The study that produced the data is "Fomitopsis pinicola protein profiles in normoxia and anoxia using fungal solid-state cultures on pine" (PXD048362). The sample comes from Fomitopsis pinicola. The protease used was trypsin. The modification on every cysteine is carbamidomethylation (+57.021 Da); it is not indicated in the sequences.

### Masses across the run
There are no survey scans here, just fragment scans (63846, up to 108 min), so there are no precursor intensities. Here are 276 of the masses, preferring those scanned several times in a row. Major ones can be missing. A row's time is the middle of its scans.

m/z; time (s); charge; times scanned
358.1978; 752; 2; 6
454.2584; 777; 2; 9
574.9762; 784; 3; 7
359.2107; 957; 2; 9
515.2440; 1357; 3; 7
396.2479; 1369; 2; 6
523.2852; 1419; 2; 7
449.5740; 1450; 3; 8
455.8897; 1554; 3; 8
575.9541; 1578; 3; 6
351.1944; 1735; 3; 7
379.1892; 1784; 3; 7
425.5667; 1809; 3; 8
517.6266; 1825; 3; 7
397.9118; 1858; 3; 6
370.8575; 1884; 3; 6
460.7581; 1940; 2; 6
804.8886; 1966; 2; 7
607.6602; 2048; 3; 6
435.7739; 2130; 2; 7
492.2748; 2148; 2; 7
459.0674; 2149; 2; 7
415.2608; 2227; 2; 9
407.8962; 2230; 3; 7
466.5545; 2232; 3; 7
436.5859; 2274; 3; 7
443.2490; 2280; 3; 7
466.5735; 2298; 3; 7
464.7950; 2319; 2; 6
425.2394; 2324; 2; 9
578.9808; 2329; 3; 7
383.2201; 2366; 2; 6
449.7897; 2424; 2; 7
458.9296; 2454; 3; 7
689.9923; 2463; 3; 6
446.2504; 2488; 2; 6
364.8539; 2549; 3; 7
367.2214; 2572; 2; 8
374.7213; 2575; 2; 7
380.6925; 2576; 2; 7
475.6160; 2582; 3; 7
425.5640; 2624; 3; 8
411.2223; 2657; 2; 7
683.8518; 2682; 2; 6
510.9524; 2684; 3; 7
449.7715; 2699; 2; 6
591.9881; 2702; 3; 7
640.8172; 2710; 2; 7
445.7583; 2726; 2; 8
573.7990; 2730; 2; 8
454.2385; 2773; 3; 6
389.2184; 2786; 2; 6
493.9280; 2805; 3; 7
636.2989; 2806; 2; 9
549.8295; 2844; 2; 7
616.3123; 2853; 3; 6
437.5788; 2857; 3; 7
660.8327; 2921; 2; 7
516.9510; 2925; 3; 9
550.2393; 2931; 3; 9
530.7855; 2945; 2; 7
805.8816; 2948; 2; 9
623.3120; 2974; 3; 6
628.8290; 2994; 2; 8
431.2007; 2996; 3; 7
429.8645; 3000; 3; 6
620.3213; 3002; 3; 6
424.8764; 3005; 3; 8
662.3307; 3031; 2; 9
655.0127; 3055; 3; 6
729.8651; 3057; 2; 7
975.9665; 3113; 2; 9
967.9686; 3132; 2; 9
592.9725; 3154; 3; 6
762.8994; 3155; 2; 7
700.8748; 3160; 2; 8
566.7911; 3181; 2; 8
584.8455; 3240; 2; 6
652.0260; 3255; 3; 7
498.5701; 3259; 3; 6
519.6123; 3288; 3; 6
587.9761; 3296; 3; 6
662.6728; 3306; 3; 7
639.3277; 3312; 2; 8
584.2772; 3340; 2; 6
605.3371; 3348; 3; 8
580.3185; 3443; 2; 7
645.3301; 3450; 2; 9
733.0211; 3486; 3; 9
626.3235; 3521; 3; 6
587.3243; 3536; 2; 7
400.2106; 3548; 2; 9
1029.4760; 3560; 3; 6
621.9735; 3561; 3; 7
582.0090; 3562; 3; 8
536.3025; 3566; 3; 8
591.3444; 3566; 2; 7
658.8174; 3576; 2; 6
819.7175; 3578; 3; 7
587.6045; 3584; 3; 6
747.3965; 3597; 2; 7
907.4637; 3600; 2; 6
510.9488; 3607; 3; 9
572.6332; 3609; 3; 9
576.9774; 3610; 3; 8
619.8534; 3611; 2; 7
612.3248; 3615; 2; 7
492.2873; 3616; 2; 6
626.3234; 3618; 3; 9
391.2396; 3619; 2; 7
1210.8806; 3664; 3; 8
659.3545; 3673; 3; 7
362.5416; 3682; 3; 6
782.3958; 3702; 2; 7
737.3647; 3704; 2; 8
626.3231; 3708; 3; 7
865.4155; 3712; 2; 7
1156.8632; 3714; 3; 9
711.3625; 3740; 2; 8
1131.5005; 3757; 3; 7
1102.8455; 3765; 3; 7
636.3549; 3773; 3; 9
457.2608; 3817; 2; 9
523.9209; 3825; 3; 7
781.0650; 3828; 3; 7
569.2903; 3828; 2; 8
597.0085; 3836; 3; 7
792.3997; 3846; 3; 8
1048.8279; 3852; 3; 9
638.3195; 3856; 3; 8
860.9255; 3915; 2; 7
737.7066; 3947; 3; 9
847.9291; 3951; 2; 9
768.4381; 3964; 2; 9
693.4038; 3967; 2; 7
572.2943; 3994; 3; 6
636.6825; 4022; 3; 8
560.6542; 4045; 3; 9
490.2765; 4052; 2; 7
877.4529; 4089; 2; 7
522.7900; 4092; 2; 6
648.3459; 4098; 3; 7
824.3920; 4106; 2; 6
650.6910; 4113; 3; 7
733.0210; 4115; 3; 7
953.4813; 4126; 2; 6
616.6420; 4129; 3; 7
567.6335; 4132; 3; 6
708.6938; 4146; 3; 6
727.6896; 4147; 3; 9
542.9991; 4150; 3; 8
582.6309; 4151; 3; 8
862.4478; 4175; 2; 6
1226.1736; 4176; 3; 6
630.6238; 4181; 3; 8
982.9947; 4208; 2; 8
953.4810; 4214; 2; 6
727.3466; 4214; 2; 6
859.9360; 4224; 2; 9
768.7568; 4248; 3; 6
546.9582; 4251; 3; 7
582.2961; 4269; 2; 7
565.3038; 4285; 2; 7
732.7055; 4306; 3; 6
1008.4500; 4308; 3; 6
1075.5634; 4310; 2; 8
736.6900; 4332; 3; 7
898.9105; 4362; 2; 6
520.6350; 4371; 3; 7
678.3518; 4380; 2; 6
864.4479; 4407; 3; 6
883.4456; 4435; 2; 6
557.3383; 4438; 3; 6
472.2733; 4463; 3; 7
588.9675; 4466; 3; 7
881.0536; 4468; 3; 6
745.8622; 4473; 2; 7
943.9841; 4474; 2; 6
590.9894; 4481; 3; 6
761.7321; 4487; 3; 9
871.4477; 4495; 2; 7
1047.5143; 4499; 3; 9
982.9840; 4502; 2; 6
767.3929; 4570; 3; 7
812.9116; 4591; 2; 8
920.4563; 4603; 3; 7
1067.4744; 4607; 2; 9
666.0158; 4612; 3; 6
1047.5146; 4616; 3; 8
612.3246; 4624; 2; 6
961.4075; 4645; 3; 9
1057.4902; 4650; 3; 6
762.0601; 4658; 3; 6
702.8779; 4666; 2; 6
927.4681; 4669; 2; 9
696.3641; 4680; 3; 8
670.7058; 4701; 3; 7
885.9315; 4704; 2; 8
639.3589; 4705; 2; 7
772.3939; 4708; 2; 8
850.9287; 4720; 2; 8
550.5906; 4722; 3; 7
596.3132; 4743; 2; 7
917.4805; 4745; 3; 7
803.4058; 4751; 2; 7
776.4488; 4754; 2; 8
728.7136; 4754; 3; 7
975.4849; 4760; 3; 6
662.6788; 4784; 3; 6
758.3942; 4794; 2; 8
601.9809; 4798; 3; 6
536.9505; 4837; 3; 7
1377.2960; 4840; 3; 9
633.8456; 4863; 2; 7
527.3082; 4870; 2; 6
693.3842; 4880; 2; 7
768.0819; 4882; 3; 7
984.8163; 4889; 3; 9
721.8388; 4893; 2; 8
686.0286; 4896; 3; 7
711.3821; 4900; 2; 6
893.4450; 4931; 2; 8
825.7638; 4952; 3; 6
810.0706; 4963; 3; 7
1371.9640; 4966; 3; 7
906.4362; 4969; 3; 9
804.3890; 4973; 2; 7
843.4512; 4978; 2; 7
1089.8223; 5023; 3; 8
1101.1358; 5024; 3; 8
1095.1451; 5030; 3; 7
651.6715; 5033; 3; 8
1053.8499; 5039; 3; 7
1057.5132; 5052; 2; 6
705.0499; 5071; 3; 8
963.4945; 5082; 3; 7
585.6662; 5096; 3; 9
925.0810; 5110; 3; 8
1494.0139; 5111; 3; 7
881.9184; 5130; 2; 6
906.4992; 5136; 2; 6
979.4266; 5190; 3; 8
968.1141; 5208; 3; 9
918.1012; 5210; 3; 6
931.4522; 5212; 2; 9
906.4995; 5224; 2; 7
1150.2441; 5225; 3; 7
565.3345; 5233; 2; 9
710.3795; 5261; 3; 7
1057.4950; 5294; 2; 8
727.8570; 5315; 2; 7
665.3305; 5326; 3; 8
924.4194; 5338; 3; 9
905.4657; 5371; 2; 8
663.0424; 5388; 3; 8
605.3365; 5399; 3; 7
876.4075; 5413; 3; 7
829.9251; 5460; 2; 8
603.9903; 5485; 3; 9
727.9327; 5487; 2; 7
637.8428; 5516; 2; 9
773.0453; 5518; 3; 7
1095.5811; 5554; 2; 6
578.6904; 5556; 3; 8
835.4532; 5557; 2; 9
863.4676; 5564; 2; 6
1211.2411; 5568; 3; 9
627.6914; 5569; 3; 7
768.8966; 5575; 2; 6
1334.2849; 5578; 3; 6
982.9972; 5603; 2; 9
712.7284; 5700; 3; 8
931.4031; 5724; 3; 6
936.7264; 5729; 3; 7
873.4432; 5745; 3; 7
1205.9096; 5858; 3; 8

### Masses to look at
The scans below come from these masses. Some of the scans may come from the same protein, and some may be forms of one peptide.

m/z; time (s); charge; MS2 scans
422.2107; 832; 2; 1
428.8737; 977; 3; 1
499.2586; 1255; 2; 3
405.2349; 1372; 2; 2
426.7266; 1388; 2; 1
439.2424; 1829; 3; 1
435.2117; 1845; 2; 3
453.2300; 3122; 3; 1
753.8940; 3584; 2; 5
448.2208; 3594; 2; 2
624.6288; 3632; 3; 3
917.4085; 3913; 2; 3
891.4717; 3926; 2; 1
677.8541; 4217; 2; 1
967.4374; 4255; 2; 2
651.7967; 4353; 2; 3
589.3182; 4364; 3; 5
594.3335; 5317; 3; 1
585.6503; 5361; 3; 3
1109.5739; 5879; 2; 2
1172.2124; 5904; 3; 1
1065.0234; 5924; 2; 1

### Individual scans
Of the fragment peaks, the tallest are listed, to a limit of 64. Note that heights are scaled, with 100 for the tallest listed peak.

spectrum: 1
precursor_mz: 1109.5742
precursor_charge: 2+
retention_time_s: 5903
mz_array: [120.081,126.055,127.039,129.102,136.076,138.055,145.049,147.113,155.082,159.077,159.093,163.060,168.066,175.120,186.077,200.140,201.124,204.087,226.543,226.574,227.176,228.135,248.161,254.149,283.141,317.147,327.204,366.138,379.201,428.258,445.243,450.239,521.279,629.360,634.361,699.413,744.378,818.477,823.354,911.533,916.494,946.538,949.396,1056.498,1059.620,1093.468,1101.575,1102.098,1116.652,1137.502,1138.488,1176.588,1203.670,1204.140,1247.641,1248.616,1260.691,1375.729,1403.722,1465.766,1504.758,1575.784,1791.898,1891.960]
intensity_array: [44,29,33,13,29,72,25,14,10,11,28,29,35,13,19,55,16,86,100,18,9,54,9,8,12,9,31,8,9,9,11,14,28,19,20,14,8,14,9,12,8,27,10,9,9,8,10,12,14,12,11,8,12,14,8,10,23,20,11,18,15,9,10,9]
Candidate: NIVTTNAEDGSGIGAAIIAAMTK - 99%
Source protein: Phosphotransferase (FOMPIDRAFT_1023050, S8EAM8, Fomitopsis schrenkii)
Peak labels: 129.102: y1-H2O; 147.113: y1; 200.140: a2; 228.135: b2; 248.161: y2; 317.147: int. TTN; 327.204: b3; 379.201: y3; 428.258: b4; 450.239: y4; 521.279: y5; 634.361: y6; 744.378: y16-NH3²⁺; 818.477: y8; 946.538: y10; 1059.620: y11; 1116.652: y12; 1203.670: y13; 1260.691: y14; 1375.729: y15; 1504.758: y16; 1575.784: y17; 1891.960: y20

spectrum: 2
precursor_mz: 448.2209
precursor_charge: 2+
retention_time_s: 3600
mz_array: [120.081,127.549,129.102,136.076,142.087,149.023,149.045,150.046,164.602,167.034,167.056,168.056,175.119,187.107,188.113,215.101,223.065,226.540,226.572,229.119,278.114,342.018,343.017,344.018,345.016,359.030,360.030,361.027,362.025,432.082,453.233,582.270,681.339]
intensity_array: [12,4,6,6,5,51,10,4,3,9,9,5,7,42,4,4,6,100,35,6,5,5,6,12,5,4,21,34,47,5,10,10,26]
Candidate: DVVEMFR - 95%
Source protein: Phosphotransferase (FOMPIDRAFT_1023050, S8EAM8, Fomitopsis schrenkii)
Peak labels: 120.081: F immonium; 175.119: y1; 187.107: a2; 188.113: a2 isotope; 215.101: b2; 453.233: y3; 582.270: y4; 681.339: y5

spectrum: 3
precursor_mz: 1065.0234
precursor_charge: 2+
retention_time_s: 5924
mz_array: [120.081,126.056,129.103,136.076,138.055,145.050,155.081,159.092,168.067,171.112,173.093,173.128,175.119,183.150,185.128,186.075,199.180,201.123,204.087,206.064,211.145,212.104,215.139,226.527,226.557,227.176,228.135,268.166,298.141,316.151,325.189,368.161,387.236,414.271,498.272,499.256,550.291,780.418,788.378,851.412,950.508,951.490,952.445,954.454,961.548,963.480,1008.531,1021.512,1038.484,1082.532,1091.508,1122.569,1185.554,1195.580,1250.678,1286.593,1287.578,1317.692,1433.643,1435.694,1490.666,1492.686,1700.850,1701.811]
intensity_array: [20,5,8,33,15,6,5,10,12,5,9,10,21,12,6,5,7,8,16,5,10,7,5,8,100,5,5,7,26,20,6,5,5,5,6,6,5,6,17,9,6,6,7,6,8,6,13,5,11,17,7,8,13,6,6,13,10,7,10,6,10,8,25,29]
Candidate: DSILPLGFTFSYPCLQDR - 90%
Source protein: Phosphotransferase (FOMPIDRAFT_1023050, S8EAM8, Fomitopsis schrenkii)
Peak labels: 120.081: F immonium; 136.076: Y immonium; 175.119: y1; 268.166: int. PLG; 298.141: b3-H2O; 316.151: b3; 788.378: y6; 1038.484: y8; 1185.554: y9; 1286.593: y10; 1433.643: y11; 1490.666: y12

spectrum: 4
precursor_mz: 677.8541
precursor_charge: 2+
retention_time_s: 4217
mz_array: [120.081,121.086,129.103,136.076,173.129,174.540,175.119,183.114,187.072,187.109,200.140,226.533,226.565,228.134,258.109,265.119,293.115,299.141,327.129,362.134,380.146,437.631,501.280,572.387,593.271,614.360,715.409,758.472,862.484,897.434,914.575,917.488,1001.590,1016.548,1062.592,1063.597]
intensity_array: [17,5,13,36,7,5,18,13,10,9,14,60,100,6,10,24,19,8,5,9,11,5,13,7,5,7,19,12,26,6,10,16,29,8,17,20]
Candidate: YESLFTLTPQR - 99%
Source protein: Phosphotransferase (FOMPIDRAFT_1023050, S8EAM8, Fomitopsis schrenkii)
Peak labels: 120.081: F immonium; 136.076: Y immonium; 175.119: y1; 265.119: a2; 293.115: b2; 362.134: b3-H2O; 380.146: b3; 501.280: y4; 614.360: y5; 715.409: y6; 862.484: y7; 1062.592: y9; 1063.597: y9 isotope

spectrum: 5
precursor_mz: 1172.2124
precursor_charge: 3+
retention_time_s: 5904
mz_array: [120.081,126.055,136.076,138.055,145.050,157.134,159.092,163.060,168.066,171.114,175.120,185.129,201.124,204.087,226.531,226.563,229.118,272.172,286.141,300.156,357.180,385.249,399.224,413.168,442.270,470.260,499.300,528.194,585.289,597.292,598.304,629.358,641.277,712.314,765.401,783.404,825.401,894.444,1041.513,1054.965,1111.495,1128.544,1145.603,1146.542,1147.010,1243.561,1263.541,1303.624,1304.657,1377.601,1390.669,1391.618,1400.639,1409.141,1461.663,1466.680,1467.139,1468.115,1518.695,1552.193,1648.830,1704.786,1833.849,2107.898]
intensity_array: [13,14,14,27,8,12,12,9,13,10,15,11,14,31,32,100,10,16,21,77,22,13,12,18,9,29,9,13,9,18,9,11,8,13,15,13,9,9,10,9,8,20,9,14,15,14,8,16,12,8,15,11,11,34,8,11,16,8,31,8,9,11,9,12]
Candidate: IAN[+0.9840]LGIDPDAEIAINCEWGAFDSFEHENLPR - 90%
Source protein: Phosphotransferase (FOMPIDRAFT_1023050, S8EAM8, Fomitopsis schrenkii)
Peak labels: 120.081: F immonium; 157.134: a2; 159.092: W immonium; 175.120: y1; 185.129: b2; 272.172: y2; 286.141: int. N[+0.9840]LG; 300.156: b3; 357.180: int. ENL; 399.224: int. N[+0.9840]LGI; 413.168: int. PDAE; 442.270: a5; 470.260: b5; 499.300: y4; 597.292: int. PDAEIA; 765.401: y6; 894.444: y7; 1041.513: y8; 1128.544: y9; 1243.561: y10; 1409.141: y24²⁺; 1518.695: y13; 1704.786: y14; 2107.898: y17

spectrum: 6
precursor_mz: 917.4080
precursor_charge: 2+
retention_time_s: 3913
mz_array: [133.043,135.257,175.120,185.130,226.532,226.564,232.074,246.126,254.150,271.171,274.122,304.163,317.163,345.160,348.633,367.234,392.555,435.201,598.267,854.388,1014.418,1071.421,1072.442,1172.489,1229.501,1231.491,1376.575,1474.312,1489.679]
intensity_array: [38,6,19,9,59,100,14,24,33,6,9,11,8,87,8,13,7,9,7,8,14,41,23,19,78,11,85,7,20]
Candidate: IACIFGTGCNAAYMER - 99%
Source protein: Phosphotransferase (FOMPIDRAFT_1023050, S8EAM8, Fomitopsis schrenkii)
Peak labels: 133.043: C(cam) immonium; 175.120: y1; 185.130: b2; 232.074: int. AC; 246.126: int. CI-CO; 274.122: int. CI; 304.163: y2; 317.163: a3; 345.160: b3; 435.201: y3; 598.267: y4; 854.388: y7; 1014.418: y8; 1172.489: y10; 1229.501: y11; 1376.575: y12; 1489.679: y13

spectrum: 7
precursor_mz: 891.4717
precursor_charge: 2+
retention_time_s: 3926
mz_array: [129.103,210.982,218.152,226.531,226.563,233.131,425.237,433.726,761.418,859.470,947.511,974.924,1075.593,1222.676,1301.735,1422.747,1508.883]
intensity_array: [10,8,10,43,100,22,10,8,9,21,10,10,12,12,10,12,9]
Candidate: M[+15.9949]IVEAFKESLETGLAK - 90%
Source protein: Phosphotransferase (FOMPIDRAFT_1023050, S8EAM8, Fomitopsis schrenkii)
Peak labels: 129.103: y1-H2O; 218.152: y2; 233.131: a2; 761.418: y14²⁺; 947.511: y9; 1075.593: y10; 1222.676: y11; 1422.747: y13

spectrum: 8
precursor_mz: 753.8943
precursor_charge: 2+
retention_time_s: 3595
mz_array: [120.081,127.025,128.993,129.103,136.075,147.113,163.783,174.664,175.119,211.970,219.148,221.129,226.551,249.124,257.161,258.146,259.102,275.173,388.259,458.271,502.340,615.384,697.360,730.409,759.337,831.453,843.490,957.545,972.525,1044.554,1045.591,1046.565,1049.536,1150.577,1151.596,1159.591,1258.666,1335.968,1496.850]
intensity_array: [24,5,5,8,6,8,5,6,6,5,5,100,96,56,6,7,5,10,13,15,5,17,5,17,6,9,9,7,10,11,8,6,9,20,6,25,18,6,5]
Candidate: TFVDSNIDGGIIQK - 99%
Source protein: Phosphotransferase (FOMPIDRAFT_1023050, S8EAM8, Fomitopsis schrenkii)
Peak labels: 120.081: F immonium; 129.103: y1-H2O; 147.113: y1; 221.129: a2; 249.124: b2; 257.161: y2-H2O; 258.146: y2-NH3; 275.173: y2; 388.259: y3; 615.384: y6; 730.409: y7; 843.490: y8; 957.545: y9; 1044.554: y10; 1159.591: y11; 1258.666: y12

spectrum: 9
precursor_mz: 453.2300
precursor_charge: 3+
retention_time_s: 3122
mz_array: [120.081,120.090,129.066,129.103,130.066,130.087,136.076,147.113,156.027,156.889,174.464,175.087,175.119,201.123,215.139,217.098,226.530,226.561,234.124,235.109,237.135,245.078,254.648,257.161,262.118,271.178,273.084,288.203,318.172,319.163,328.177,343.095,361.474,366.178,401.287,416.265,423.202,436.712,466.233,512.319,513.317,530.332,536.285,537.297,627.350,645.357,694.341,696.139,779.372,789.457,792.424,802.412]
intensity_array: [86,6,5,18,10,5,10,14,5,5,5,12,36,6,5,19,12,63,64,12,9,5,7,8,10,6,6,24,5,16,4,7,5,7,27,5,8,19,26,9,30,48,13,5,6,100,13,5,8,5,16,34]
Candidate: VHEGLQDIFGDK - 99%
Source protein: Phosphotransferase (FOMPIDRAFT_1023050, S8EAM8, Fomitopsis schrenkii)
Peak labels: 120.081: F immonium; 129.103: y1-H2O; 130.087: y1-NH3; 147.113: y1; 237.135: b2; 319.163: y3; 366.178: b3; 423.202: b4; 466.233: y4; 536.285: b5; 694.341: y6; 779.372: b7
Likely interfering peptide: NFDEILR (2+), giving 175.119: y1; 262.118: b2; 288.203: y2; 401.287: y3; 530.332: y4; 645.357: y5; 792.424: y6

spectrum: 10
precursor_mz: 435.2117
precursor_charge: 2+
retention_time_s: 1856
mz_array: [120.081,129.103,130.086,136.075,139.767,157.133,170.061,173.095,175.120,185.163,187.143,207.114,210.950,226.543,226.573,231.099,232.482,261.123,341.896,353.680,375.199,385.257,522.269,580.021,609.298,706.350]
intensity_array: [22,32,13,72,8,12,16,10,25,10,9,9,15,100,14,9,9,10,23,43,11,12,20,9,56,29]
Candidate: YPSFAER - 99%
Source protein: Phosphotransferase (FOMPIDRAFT_1023050, S8EAM8, Fomitopsis schrenkii)
Peak labels: 120.081: F immonium; 136.075: Y immonium; 175.120: y1; 261.123: b2; 353.680: y6²⁺; 375.199: y3; 522.269: y4; 609.298: y5; 706.350: y6

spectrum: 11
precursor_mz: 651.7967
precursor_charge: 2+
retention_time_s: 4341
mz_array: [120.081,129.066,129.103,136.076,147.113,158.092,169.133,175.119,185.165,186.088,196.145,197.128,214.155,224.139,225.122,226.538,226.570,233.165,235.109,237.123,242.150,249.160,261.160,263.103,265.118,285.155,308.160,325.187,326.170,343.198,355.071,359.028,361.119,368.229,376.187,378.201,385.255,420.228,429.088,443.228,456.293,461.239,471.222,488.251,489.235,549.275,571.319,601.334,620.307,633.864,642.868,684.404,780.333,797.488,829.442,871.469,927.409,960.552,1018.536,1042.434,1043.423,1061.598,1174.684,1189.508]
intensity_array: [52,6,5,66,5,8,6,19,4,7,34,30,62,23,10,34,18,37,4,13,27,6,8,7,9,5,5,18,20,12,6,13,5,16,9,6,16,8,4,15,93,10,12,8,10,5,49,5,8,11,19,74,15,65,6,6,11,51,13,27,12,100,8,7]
Candidate: LFDFCAECLK - 90%
Source protein: Phosphotransferase (FOMPIDRAFT_1023050, S8EAM8, Fomitopsis schrenkii)
Peak labels: 120.081: F immonium; 129.103: y1-H2O; 147.113: y1; 233.165: a2; 261.160: b2; 376.187: b3; 420.228: y3; 549.275: y4; 620.307: y5; 780.333: y6; 927.409: y7; 1042.434: y8; 1189.508: y9
Likely interfering peptide: QLTYLIDAPLR (2+), giving 175.119: y1; 242.150: b2; 343.198: b3; 385.255: y3; 456.293: y4; 571.319: y5; 684.404: y6; 797.488: y7; 960.552: y8; 1061.598: y9; 1174.684: y10

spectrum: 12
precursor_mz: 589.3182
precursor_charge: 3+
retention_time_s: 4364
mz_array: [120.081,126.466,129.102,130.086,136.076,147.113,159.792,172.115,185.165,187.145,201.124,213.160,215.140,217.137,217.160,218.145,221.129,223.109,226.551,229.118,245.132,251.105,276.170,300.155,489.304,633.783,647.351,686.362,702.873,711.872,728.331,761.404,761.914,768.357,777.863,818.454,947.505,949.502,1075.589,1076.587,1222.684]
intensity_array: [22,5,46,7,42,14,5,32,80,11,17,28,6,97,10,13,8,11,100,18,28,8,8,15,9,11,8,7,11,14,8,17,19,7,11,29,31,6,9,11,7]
Against scan 7, this peptide measures about 16.00 Da lighter. Recurring here: that scan's y9, y10, y11 and y14²⁺.
Candidate: MIVEAFKESLETGLAK - 99%
Source protein: Phosphotransferase (FOMPIDRAFT_1023050, S8EAM8, Fomitopsis schrenkii)
Peak labels: 120.081: F immonium; 129.102: y1-H2O; 130.086: y1-NH3; 147.113: y1; 201.124: y2-NH3; 217.137: a2; 245.132: b2; 300.155: int. VEA; 489.304: y5; 647.351: y12²⁺; 702.873: y13-H2O²⁺; 711.872: y13²⁺; 761.404: y14²⁺; 818.454: y8; 947.505: y9; 1075.589: y10; 1076.587: y10 isotope; 1222.684: y11

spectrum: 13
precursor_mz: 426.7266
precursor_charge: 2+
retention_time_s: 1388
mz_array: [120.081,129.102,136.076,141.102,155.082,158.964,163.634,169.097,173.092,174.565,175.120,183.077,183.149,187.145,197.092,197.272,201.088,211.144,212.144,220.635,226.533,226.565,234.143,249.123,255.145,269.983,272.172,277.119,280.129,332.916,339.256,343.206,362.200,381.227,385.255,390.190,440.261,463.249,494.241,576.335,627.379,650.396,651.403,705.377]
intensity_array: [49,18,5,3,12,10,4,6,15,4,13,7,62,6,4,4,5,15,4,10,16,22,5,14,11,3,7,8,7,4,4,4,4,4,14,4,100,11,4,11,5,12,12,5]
Candidate: FEITQSK - 99%
Source protein: Phosphotransferase (FOMPIDRAFT_1023050, S8EAM8, Fomitopsis schrenkii)
Peak labels: 120.081: F immonium; 129.102: y1-H2O; 234.143: y2; 249.123: a2; 277.119: b2; 362.200: y3; 463.249: y4; 576.335: y5; 705.377: y6

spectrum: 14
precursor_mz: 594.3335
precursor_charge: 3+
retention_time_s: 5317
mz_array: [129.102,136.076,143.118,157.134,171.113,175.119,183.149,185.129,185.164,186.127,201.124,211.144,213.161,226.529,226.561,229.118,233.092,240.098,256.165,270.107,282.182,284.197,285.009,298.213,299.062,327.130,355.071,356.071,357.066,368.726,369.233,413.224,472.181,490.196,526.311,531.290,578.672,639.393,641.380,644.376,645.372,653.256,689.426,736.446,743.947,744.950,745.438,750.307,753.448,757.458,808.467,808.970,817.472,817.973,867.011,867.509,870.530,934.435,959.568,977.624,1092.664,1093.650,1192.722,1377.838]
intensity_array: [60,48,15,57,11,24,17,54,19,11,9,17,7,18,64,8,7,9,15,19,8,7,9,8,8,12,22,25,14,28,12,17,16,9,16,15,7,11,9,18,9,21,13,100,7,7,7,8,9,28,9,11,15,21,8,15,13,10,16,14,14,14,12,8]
Candidate: AVAEAPDGSLILLENLR - 45%; or AVAEAPN[+0.9840]GSLILLENLR - 40%
Source protein: Phosphoglycerate kinase (FOMPIDRAFT_1029596, S8EB38, Fomitopsis schrenkii), if the peptide is right
Peak labels for the first candidate: 143.118: a2; 171.113: b2; 175.119: y1; 531.290: y4; 644.376: y5; 757.458: y6; 870.530: y7

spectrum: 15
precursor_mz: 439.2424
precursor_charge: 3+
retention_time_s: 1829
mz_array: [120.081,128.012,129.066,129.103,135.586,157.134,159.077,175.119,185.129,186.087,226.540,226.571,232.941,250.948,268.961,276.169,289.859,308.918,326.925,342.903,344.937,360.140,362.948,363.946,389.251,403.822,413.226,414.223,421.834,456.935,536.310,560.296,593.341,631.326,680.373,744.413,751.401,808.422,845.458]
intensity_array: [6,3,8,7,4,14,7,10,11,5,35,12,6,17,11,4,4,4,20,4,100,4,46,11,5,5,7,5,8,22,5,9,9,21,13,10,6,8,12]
Candidate: LATGQTLAFHTR - 99%
Source protein: Phosphotransferase (FOMPIDRAFT_1023050, S8EAM8, Fomitopsis schrenkii)
Peak labels: 120.081: F immonium; 157.134: a2; 175.119: y1; 185.129: b2; 276.169: y2; 413.226: y3; 414.223: y7-H2O²⁺; 560.296: y4; 631.326: y5; 744.413: y6; 845.458: y7

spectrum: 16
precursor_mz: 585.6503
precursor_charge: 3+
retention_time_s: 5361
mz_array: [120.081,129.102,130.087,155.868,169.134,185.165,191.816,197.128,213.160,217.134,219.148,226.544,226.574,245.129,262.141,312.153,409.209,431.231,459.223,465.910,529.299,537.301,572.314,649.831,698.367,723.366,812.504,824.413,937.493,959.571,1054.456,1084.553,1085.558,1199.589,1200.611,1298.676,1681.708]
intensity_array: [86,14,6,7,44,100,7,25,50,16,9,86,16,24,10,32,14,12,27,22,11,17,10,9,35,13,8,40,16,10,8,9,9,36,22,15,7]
Candidate: unassigned

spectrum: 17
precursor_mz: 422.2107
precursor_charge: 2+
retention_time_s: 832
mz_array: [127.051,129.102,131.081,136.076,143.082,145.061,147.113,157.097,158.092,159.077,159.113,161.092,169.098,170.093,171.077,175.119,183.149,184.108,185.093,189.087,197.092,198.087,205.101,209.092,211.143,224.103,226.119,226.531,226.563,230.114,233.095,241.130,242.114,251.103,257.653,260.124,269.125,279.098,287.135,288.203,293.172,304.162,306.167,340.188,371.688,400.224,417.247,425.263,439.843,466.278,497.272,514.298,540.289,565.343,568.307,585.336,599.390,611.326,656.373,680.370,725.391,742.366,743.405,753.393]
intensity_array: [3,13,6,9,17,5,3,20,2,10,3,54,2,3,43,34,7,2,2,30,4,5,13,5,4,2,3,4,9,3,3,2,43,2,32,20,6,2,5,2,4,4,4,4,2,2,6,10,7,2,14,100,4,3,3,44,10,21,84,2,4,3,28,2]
Candidate: TMADHLR - 90%
Source protein: Phosphotransferase (FOMPIDRAFT_1023050, S8EAM8, Fomitopsis schrenkii)
Peak labels: 158.092: y1-NH3; 175.119: y1; 205.101: a2; 233.095: b2; 288.203: y2; 306.167: y5²⁺; 371.688: y6²⁺; 425.263: y3; 540.289: y4; 611.326: y5; 742.366: y6
Likely interfering peptide: TSAAPIER (2+), giving 189.087: b2; 260.124: b3; 304.162: y2; 417.247: y3; 514.298: y4; 585.336: y5; 656.373: y6; 743.405: y7

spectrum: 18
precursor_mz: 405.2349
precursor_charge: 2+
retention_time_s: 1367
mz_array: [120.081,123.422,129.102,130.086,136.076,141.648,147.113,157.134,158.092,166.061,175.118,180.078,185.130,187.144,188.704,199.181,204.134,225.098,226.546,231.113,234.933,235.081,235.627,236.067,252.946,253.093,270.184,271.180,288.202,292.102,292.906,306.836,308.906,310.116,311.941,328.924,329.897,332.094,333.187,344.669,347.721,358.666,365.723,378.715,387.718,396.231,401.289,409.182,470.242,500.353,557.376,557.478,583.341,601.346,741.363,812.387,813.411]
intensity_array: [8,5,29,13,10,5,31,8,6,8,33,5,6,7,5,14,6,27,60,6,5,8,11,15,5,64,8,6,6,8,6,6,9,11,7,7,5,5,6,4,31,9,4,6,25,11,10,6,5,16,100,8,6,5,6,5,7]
Candidate: DHGVLIR - 99%
Source protein: Phosphotransferase (FOMPIDRAFT_1023050, S8EAM8, Fomitopsis schrenkii)
Peak labels: 158.092: y1-NH3; 175.118: y1; 225.098: a2; 235.081: b2-H2O; 253.093: b2; 271.180: y2-NH3; 288.202: y2; 292.102: b3-H2O; 310.116: b3; 347.721: y6²⁺; 396.231: p-H2O²⁺; 401.289: y3; 409.182: b4; 500.353: y4; 557.376: y5

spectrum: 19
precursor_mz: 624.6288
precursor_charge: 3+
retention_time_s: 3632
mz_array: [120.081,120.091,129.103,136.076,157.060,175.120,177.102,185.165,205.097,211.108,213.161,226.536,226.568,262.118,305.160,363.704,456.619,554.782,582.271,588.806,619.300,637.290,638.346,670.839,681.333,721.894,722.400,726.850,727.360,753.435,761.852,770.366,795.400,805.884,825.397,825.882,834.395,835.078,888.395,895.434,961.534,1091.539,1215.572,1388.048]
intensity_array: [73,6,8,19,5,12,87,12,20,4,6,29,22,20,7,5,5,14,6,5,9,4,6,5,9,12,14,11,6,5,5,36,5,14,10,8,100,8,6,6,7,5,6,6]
Against scan 2, this peptide measures about 976.44 Da heavier. Recurring here: scan 2's y1, y4 and y5.
Candidate: GFGASNTEGRDVVEMFR - 99%
Source protein: Phosphotransferase (FOMPIDRAFT_1023050, S8EAM8, Fomitopsis schrenkii)
Peak labels: 120.081: F immonium; 175.120: y1; 177.102: a2; 205.097: b2; 262.118: b3; 305.160: y2-NH3; 554.782: y9²⁺; 582.271: y4; 619.300: y10²⁺; 637.290: b13-NH3²⁺; 681.333: y5; 726.850: y12²⁺; 761.852: y13-NH3²⁺; 770.366: y13²⁺; 805.884: y14²⁺; 825.397: y15-H2O²⁺; 825.882: y15-NH3²⁺; 834.395: y15²⁺; 895.434: y7; 1091.539: y9-NH3

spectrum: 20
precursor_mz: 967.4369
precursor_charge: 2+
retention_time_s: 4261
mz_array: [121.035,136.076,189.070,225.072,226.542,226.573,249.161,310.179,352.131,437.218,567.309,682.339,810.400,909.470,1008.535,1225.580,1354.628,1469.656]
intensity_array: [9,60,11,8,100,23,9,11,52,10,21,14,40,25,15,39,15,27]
Candidate: MGYLDEGCVVGADGSLYK - 99%
Source protein: Phosphotransferase (FOMPIDRAFT_1023050, S8EAM8, Fomitopsis schrenkii)
Peak labels: 136.076: Y immonium; 189.070: b2; 310.179: y2; 352.131: b3; 567.309: y5; 682.339: y6; 810.400: y8; 909.470: y9; 1008.535: y10; 1225.580: y12; 1354.628: y13; 1469.656: y14

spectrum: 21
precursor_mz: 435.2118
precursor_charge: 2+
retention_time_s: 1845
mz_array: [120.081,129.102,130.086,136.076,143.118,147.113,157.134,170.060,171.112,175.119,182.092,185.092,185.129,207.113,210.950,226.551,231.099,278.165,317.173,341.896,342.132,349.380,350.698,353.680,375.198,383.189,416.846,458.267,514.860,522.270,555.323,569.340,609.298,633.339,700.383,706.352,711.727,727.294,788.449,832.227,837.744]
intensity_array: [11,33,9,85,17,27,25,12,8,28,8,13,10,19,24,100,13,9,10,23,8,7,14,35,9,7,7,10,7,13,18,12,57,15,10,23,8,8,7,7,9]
Same precursor as scan 10 and at about the same time. Shared peaks include scan 10's y1, y3, y4, y5, y6 and y6²⁺.
Candidate: YPSFAER - 98%
Source protein: Phosphotransferase (FOMPIDRAFT_1023050, S8EAM8, Fomitopsis schrenkii)
Peak labels: 120.081: F immonium; 136.076: Y immonium; 175.119: y1; 353.680: y6²⁺; 375.198: y3; 522.270: y4; 609.298: y5; 706.352: y6

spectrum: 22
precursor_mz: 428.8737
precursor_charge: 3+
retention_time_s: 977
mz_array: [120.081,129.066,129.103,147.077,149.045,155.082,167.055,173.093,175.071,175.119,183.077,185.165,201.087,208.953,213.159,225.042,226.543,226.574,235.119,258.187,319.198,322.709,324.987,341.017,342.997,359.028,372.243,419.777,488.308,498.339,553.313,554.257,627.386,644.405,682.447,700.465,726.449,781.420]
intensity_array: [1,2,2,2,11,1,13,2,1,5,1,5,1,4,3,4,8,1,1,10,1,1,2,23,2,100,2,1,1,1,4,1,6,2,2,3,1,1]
Candidate: SSEAEDLPHATK - 90%
Source protein: Phosphotransferase (FOMPIDRAFT_1023050, S8EAM8, Fomitopsis schrenkii)
Peak labels: 129.103: y1-H2O; 147.077: a2; 175.071: b2; 319.198: y3; 553.313: y5; 781.420: y7

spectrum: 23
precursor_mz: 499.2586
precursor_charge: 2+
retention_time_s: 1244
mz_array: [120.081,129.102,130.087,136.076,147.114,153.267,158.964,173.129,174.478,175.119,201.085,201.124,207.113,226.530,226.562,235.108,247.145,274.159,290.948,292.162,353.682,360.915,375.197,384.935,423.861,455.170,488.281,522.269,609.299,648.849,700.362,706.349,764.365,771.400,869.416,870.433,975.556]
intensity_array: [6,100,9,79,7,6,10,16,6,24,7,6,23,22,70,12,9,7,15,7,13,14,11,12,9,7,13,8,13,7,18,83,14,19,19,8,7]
Against scan 21, this peptide measures about 128.09 Da heavier. Shared peaks include that scan's y1, y3, y4, y5, y6 and y6²⁺.
Candidate: KYPSFAER - 99%
Source protein: Phosphotransferase (FOMPIDRAFT_1023050, S8EAM8, Fomitopsis schrenkii)
Peak labels: 120.081: F immonium; 136.076: Y immonium; 175.119: y1; 274.159: b2-H2O; 292.162: b2; 353.682: y6²⁺; 375.197: y3; 522.269: y4; 609.299: y5; 706.349: y6; 869.416: y7

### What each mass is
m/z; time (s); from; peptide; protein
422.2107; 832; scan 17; TMADHLR; Phosphotransferase (S8EAM8)
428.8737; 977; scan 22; SSEAEDLPHATK; Phosphotransferase (S8EAM8)
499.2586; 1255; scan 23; KYPSFAER; Phosphotransferase (S8EAM8)
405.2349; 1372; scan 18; DHGVLIR; Phosphotransferase (S8EAM8)
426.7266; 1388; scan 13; FEITQSK; Phosphotransferase (S8EAM8)
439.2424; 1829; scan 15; LATGQTLAFHTR; Phosphotransferase (S8EAM8)
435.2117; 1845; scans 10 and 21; YPSFAER; Phosphotransferase (S8EAM8)
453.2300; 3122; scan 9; VHEGLQDIFGDK; Phosphotransferase (S8EAM8)
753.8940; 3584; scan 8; TFVDSNIDGGIIQK; Phosphotransferase (S8EAM8)
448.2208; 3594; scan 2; DVVEMFR; Phosphotransferase (S8EAM8)
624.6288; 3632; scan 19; GFGASNTEGRDVVEMFR; Phosphotransferase (S8EAM8)
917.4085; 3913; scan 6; IACIFGTGCNAAYMER; Phosphotransferase (S8EAM8)
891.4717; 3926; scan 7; M[+15.9949]IVEAFKESLETGLAK; Phosphotransferase (S8EAM8)
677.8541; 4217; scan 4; YESLFTLTPQR; Phosphotransferase (S8EAM8)
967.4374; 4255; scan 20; MGYLDEGCVVGADGSLYK; Phosphotransferase (S8EAM8)
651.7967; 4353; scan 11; LFDFCAECLK; Phosphotransferase (S8EAM8)
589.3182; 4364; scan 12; MIVEAFKESLETGLAK; Phosphotransferase (S8EAM8)
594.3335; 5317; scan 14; AVAEAPDGSLILLENLR (only a guess); Phosphoglycerate kinase (S8EB38), if the peptide is right
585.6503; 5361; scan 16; unknown; -
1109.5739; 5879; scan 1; NIVTTNAEDGSGIGAAIIAAMTK; Phosphotransferase (S8EAM8)
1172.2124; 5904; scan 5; IAN[+0.9840]LGIDPDAEIAINCEWGAFDSFEHENLPR; Phosphotransferase (S8EAM8)
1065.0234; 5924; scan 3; DSILPLGFTFSYPCLQDR; Phosphotransferase (S8EAM8)

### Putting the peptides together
- Scans 1, 2, 3, 4, 5, 6, 7, 8, 9, 10, 11, 12, 13, 15, 17, 18, 19, 20, 21, 22 and 23: 19 peptides of Phosphotransferase (FOMPIDRAFT_1023050, S8EAM8, Fomitopsis schrenkii). These scans cover residues 13-36, 38-44, 46-56, 59-74, 121-127, 142-183, 185-191, 195-211, 246-261, 268-298, 423-460 and 463-485 of its 496 residues.